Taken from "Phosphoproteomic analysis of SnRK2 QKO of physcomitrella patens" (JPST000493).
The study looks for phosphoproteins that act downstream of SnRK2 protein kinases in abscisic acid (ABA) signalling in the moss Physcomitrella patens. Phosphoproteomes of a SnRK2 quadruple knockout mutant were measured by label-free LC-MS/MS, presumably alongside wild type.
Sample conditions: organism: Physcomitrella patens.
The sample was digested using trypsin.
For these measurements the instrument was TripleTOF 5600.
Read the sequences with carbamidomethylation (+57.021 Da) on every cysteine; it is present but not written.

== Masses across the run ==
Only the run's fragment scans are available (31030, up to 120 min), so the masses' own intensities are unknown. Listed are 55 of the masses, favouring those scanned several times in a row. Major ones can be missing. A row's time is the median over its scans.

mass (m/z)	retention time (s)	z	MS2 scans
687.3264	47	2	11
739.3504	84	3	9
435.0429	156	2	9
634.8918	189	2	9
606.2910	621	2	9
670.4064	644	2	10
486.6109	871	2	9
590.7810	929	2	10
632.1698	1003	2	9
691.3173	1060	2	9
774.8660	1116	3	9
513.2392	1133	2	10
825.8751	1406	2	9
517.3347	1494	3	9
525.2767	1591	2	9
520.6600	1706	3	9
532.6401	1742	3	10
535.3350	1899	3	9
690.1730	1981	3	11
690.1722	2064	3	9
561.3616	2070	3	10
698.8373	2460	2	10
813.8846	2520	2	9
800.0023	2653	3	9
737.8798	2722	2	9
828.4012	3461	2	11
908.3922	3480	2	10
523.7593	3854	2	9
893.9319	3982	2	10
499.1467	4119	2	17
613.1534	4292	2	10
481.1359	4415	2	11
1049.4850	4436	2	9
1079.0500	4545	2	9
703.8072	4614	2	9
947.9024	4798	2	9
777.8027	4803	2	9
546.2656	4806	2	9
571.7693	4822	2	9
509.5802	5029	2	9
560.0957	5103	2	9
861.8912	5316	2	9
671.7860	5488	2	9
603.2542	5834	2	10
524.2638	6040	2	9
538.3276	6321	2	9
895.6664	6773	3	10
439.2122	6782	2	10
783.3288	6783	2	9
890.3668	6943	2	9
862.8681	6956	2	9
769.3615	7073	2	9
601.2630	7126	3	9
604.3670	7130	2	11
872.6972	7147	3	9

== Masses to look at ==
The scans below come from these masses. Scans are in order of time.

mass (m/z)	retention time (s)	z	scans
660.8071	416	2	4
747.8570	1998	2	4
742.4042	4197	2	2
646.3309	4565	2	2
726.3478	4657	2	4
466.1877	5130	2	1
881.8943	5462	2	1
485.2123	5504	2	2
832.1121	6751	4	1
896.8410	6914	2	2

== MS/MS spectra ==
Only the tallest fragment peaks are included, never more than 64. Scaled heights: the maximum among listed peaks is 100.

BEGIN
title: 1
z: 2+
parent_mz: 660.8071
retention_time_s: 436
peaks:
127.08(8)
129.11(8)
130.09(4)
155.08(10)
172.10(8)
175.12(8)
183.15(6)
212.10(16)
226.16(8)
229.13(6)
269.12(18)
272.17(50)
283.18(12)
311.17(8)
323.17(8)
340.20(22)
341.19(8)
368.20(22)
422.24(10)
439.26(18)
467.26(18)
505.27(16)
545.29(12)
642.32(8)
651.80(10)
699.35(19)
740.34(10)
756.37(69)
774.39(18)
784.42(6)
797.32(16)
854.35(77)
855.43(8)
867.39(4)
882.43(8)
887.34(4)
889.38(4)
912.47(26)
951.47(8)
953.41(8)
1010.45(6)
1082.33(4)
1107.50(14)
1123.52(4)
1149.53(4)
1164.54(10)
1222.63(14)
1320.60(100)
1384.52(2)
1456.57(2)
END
Fragment annotation: 175.12 (y1), 272.17 (y2), 797.32 (y7), 854.35 (y8), 953.41 (y9), 1010.45 (y10), 1107.50 (y11), 311.17 (b4), 368.20 (b5), 467.26 (b6), 341.19 (y3-98), 545.29 (y5-98), 642.32 (y6-98), 699.35 (y7-98), 756.37 (y8-98), 855.43 (y9-98), 912.47 (y10-98), 505.27 (y11-98^2), 951.47 (b12-98), 439.26 (a6), 651.80 (p-18^2), 1320.60 (p), 269.12 (GGPG internal)
Peptide: VGGPGVGGPGFS[Phospho]PR
ID confidence: 0.99
Could also be: none found

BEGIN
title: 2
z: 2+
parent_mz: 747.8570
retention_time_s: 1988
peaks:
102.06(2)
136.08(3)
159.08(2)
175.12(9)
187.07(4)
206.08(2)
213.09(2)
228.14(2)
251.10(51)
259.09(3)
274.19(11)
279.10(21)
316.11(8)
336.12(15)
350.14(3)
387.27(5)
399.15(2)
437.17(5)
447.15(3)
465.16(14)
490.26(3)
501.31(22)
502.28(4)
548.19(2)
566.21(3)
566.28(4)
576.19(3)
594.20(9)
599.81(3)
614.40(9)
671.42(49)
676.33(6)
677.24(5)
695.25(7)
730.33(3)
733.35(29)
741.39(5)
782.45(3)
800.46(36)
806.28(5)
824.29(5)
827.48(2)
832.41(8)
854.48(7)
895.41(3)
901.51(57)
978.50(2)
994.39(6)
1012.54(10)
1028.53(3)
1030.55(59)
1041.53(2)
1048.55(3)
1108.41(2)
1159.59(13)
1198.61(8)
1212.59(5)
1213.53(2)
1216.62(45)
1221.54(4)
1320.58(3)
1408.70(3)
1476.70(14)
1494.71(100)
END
Fragment annotation: 175.12 (y1), 274.19 (y2), 387.27 (y3), 501.31 (y4), 614.40 (y5), 671.42 (y6), 800.46 (y7), 901.51 (y8), 1030.55 (y9), 1159.59 (y10), 1216.62 (y11), 279.10 (b2), 336.12 (b3), 465.16 (b4), 594.20 (b5), 695.25 (b6), 824.29 (b7), 994.39 (b9), 1221.54 (b11), 1320.58 (b12), 782.45 (y7-18), 1012.54 (y9-18), 1198.61 (y11-18), 599.81 (y11-18^2), 447.15 (b4-18), 576.19 (b5-18), 677.24 (b6-18), 806.28 (b7-18), 251.10 (a2), 566.21 (a5), 1494.71 (p), 159.08 (GE-28 internal), 187.07 (GE internal), 228.14 (LN internal), 259.09 (EE internal), 316.11 (GEE internal), 102.06 (immonium E), 136.08 (immonium Y)
Peptide: DYGEETEGLNIVR
ID confidence: 0.99
Could also be: none found
Likely co-fragmented peptide: IRDAVEGLGEDGPVVGGEVTDR [z=3] - 490.26 (y4), 676.33 (y6), 733.35 (y7), 741.39 (b7), 832.41 (y8), 854.48 (b8), 1028.53 (y10), 1212.59 (b12), 1408.70 (b14)

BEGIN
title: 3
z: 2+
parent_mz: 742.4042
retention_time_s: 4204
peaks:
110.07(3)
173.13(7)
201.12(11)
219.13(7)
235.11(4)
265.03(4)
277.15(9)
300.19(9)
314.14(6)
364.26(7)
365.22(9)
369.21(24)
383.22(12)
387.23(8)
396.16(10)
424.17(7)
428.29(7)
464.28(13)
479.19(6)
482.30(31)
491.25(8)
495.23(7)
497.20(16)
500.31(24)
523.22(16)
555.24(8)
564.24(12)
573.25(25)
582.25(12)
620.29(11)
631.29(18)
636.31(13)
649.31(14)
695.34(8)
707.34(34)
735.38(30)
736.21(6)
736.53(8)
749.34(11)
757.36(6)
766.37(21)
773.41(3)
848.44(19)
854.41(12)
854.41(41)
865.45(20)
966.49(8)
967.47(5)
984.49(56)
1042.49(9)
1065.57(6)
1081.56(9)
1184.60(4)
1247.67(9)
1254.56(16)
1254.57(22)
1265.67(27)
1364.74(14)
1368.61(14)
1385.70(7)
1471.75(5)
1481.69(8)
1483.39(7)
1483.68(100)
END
Fragment annotation: 219.13 (y2), 773.41 (y8), 984.49 (y10), 1184.60 (y12), 201.12 (b2), 300.19 (b3), 387.23 (b4), 500.31 (b5), 1081.56 (b11), 1265.67 (b13), 1364.74 (b14), 966.49 (y10-18), 967.47 (y10-17), 369.21 (b4-18), 482.30 (b5-18), 848.44 (b9-17), 1247.67 (b13-18), 173.13 (a2), 314.14 (PSE internal), 582.25 (PNGPSE internal)
Peptide: TVVSIPNGPSELAVT
ID confidence: 0.99
Could also be: none found

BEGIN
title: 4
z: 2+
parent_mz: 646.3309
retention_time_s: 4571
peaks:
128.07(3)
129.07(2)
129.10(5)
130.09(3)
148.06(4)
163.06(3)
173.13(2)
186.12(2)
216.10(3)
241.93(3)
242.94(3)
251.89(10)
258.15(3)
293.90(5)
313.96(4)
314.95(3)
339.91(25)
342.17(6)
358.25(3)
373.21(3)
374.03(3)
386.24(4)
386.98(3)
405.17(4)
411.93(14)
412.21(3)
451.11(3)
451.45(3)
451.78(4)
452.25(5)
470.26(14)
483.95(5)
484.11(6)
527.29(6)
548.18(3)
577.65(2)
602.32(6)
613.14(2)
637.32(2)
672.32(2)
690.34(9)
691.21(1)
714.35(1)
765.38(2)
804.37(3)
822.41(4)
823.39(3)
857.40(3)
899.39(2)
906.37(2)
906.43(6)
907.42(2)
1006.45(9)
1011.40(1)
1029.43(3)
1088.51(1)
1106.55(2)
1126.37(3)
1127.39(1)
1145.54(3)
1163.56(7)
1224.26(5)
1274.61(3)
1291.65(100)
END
Fragment annotation: 373.21 (y3), 470.26 (y4), 527.29 (y5), 690.34 (y6), 906.43 (y8), 1106.55 (y10), 1163.56 (y11), 186.12 (b2), 386.24 (b4), 602.32 (b6), 765.38 (b7), 822.41 (b8), 1145.54 (b11), 129.10 (y1-18), 258.15 (y2-18), 452.25 (y4-18), 672.32 (y6-18), 1088.51 (y10-18), 804.37 (b8-18), 358.25 (a4), 637.32 (p-18^2), 1291.65 (p)
Peptide: KGSISEYGPPEK
ID confidence: 0.99
Could also be: none found

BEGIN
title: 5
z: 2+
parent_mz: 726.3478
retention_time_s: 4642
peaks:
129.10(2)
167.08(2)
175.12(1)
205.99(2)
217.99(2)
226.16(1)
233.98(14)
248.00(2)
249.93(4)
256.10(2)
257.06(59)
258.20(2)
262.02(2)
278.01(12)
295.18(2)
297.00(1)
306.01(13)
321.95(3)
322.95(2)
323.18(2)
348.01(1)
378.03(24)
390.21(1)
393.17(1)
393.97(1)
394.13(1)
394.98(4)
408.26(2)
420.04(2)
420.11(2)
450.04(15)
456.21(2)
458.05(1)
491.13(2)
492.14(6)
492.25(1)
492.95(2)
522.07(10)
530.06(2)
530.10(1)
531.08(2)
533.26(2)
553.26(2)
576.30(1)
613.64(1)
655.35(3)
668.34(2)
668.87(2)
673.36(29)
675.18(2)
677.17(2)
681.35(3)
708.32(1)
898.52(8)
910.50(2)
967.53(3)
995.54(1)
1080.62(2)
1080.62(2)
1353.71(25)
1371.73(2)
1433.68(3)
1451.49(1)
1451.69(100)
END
Fragment annotation: 175.12 (y1), 390.21 (y3), 576.30 (y5), 673.36 (y6), 898.52 (y8), 533.26 (y9^2), 655.35 (y6-18), 967.53 (y9-98), 1080.62 (y10-98), 456.21 (b5-98), 553.26 (b6-98), 681.35 (b7-98), 1451.69 (p)
Peptide: GSELS[Phospho]PKPSVTNR
ID confidence: 0.90
Could also be: none found

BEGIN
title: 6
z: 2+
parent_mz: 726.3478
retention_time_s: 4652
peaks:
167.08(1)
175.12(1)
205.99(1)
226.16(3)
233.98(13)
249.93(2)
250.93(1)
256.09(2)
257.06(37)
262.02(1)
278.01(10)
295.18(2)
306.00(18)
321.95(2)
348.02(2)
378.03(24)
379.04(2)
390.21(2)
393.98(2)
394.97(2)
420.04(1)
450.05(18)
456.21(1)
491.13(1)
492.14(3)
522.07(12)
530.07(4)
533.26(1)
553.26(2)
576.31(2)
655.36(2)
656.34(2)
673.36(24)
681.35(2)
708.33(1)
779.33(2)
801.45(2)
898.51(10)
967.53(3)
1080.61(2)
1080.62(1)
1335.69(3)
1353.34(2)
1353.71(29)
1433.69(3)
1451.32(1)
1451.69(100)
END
The same precursor as scan 5 and at about the same time. Shared peaks include that scan's y1, y3, y5, y6, y8 and y9^2.
Fragment annotation: 175.12 (y1), 390.21 (y3), 576.31 (y5), 673.36 (y6), 801.45 (y7), 898.51 (y8), 533.26 (y9^2), 779.33 (b7), 656.34 (y6-17), 967.53 (y9-98), 1080.62 (y10-98), 256.09 (b3-18), 553.26 (b6-98), 681.35 (b7-98), 1451.69 (p)
Peptide: GSELS[Phospho]PKPSVTNR
ID confidence: 0.99
Could also be: none found

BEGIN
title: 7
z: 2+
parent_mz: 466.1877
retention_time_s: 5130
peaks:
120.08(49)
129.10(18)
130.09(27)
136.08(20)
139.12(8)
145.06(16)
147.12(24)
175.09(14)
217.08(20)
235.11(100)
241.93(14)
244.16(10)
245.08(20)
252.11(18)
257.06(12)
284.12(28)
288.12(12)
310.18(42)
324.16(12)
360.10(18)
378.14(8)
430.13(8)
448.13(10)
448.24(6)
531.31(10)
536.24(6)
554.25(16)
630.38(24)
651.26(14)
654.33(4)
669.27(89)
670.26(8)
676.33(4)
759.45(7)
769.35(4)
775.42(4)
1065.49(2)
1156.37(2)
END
Fragment annotation: 147.12 (y1), 310.18 (y2), 554.25 (y4), 669.27 (y5), 378.14 (b3), 129.10 (y1-18), 130.09 (y1-17), 536.24 (y4-18), 651.26 (y5-18), 235.11 (a2), 245.08 (DE internal), 360.10 (DED internal), 120.08 (immonium F), 136.08 (immonium Y)
Peptide: DFDEDYK
ID confidence: 0.95
Could also be: none found

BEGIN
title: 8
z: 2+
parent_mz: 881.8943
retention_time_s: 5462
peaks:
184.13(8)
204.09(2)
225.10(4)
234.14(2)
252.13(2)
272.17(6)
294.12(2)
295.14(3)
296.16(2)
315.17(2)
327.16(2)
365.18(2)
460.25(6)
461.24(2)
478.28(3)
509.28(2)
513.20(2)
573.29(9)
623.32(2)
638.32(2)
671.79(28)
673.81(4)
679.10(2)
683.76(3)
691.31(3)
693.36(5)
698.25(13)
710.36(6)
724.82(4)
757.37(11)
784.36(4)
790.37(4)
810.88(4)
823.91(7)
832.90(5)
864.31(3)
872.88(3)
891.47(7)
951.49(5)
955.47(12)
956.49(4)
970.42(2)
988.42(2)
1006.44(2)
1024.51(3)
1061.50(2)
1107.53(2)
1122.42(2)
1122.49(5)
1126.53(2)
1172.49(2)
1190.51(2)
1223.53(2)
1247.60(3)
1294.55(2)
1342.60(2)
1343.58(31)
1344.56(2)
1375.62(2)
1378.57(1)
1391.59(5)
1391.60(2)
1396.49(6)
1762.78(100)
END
Fragment annotation: 272.17 (y2), 573.29 (y5), 757.37 (y7), 955.47 (y9), 1223.53 (y11), 1294.55 (y12), 1391.60 (y13), 724.82 (y14^2), 315.17 (b4), 1006.44 (b11), 1190.51 (b13), 1344.56 (b15), 509.28 (y5-64), 891.47 (y9-64), 623.32 (b8-18), 710.36 (b9-98), 988.42 (b11-18), 1172.49 (b13-18), 832.90 (p-98^2), 872.88 (p-18^2), 1762.78 (p)
Peptide: AGVSGPATS[Phospho]PTPSPGM[Oxidation]PR
ID confidence: 0.80
Could also be: AGVSGPAT[Phospho]SPTPSPGM[Oxidation]PR 0.20

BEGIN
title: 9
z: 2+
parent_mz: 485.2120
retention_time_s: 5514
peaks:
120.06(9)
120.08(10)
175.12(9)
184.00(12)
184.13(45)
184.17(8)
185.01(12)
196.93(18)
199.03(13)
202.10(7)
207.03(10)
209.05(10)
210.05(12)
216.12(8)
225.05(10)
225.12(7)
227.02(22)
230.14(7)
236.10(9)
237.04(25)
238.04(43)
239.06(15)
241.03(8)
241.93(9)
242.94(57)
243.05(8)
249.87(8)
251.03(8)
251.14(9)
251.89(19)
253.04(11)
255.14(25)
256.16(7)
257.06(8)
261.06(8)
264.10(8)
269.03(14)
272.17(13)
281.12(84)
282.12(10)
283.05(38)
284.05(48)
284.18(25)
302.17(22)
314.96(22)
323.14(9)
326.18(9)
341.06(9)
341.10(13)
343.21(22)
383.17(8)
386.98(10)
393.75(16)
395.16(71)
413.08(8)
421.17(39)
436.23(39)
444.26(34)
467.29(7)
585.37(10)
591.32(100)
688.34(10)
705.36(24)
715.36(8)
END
Fragment annotation: 175.12 (y1), 272.17 (y2), 343.21 (y3), 444.26 (y4), 591.32 (y5), 705.36 (y6), 255.14 (y2-17), 326.18 (y3-17), 688.34 (y6-17), 281.12 (b3-98), 436.23 (p-98^2), 120.08 (immonium F)
Peptide: S[Phospho]PNFTAPR
ID confidence: 0.99
Could also be: none found

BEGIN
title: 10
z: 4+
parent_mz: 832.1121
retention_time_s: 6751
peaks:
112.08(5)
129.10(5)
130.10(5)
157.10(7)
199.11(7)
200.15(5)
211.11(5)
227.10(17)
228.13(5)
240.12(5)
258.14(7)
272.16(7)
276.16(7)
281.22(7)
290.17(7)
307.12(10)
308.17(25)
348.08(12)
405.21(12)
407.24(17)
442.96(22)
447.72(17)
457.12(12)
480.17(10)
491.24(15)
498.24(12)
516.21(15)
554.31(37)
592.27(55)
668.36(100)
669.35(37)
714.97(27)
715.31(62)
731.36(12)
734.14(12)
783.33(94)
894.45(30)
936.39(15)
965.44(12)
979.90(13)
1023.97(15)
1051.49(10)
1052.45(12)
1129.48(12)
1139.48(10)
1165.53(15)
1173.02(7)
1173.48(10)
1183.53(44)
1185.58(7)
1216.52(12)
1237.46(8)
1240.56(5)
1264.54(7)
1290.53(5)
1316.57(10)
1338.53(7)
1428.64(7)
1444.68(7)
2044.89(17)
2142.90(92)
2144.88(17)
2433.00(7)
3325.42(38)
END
Fragment annotation: 936.39 (y16^2), 979.90 (y17^2), 2142.90 (y19), 714.97 (y19^3), 1129.48 (y20^2), 1216.52 (y22^2), 1052.45 (y28^3), 308.17 (b3), 407.24 (b4), 554.31 (b5), 668.36 (b6), 894.45 (b8), 447.72 (b8^2), 491.24 (b9^2), 1183.53 (b11), 592.27 (b11^2), 157.10 (y3-18^2), 1444.68 (y13-98), 2044.89 (y19-98), 1051.49 (b10-17), 1165.53 (b11-18), 1240.56 (b23-18^2), 3325.42 (p), 227.10 (PE internal), 498.24 (HVFN internal)
Peptide: AVHVFNPESSDPSSSNQQNEDEVSSRS[Phospho]PSK
ID confidence: 0.35
Could also be: AVHVFNPESSDPSSSNQQNEDEVSSRSPS[Phospho]K 0.25; AVHVFNPESSDPSSSNQQNEDEVS[Phospho]SRSPSK 0.10; AVHVFNPESSDPSSSNQQNEDEVSS[Phospho]RSPSK 0.05

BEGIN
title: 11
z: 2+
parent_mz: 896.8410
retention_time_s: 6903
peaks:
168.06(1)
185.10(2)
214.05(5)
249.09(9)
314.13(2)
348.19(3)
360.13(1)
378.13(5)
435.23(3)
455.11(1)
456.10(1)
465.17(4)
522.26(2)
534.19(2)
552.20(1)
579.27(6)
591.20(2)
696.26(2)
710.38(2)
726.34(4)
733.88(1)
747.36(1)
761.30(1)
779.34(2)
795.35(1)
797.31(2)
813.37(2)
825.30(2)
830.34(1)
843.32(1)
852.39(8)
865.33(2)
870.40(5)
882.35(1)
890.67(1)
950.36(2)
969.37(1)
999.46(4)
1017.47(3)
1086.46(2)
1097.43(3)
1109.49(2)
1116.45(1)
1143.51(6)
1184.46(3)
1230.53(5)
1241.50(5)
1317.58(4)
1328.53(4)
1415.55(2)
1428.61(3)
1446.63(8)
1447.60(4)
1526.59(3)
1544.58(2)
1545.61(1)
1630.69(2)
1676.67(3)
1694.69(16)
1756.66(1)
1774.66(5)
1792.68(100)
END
Fragment annotation: 348.19 (y4), 435.23 (y5), 522.26 (y6), 579.27 (y7), 726.34 (y8), 950.36 (y10), 1097.43 (y11), 1184.46 (y12), 1241.50 (y13), 1328.53 (y14), 1415.55 (y15), 1544.58 (y16), 249.09 (b2), 378.13 (b3), 465.17 (b4), 552.20 (b5), 696.26 (b7), 843.32 (b8), 795.35 (y9-98), 852.39 (y10-98), 999.46 (y11-98), 1086.46 (y12-98), 1143.51 (y13-98), 1230.53 (y14-98), 1317.58 (y15-98), 1446.63 (y16-98), 1526.59 (y16-18), 797.31 (y17-98^2), 314.13 (b3-64), 360.13 (b3-18), 534.19 (b5-18), 591.20 (b6-18), 825.30 (b8-18), 969.37 (b10-98), 1792.68 (p)
Peptide: TM[Oxidation]ESSGSFGS[Phospho]FGSSGGSK
ID confidence: 0.90
Could also be: TM[Oxidation]ESSGS[Phospho]FGSFGSSGGSK 0.05

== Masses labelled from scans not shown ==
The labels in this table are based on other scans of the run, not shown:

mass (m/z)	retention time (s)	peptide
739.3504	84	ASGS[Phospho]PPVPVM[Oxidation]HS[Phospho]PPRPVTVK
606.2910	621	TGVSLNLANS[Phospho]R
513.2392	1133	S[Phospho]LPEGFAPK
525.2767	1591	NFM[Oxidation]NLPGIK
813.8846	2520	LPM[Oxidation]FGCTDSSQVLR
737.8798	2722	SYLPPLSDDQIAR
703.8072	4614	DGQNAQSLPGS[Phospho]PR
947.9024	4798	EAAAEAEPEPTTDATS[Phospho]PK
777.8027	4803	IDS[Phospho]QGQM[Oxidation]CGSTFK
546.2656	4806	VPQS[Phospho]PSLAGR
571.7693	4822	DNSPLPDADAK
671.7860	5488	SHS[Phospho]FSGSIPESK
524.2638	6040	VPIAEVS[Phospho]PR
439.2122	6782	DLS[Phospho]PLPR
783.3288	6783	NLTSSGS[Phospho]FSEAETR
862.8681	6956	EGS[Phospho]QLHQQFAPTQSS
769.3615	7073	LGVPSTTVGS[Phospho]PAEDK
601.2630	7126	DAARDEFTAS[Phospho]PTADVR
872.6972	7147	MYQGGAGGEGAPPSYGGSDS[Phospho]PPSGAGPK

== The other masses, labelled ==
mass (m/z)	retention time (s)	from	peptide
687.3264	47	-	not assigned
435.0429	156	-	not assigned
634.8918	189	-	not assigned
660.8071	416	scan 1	VGGPGVGGPGFS[Phospho]PR
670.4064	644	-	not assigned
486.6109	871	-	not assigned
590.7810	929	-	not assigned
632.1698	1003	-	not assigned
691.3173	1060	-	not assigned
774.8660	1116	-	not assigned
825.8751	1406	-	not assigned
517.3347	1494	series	probably a PEG-type polymer or detergent, one of a series 44.026 Da apart in neutral mass
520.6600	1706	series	probably a PEG-type polymer or detergent, one of a series 44.026 Da apart in neutral mass
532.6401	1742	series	probably a PEG-type polymer or detergent, one of a series 44.026 Da apart in neutral mass
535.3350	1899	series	probably a PEG-type polymer or detergent, one of a series 44.026 Da apart in neutral mass
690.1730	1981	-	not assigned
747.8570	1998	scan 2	DYGEETEGLNIVR
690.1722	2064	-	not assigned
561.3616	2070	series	probably a PEG-type polymer or detergent, one of a series 44.026 Da apart in neutral mass
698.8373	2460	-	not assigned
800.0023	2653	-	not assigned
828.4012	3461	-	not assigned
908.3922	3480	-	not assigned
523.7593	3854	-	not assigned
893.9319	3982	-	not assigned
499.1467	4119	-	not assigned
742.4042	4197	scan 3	TVVSIPNGPSELAVT
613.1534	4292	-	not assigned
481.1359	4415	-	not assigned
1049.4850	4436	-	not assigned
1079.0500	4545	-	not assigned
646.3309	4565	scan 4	KGSISEYGPPEK
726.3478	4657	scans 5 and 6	GSELS[Phospho]PKPSVTNR
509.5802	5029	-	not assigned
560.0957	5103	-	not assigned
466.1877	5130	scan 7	DFDEDYK
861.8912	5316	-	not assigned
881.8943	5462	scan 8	AGVSGPATS[Phospho]PTPSPGM[Oxidation]PR (site uncertain)
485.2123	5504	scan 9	S[Phospho]PNFTAPR
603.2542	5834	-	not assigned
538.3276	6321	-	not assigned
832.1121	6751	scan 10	AVHVFNPESSDPSSSNQQNEDEVSSRS[Phospho]PSK (site uncertain)
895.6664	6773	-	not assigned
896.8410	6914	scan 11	TM[Oxidation]ESSGSFGS[Phospho]FGSSGGSK (site uncertain)
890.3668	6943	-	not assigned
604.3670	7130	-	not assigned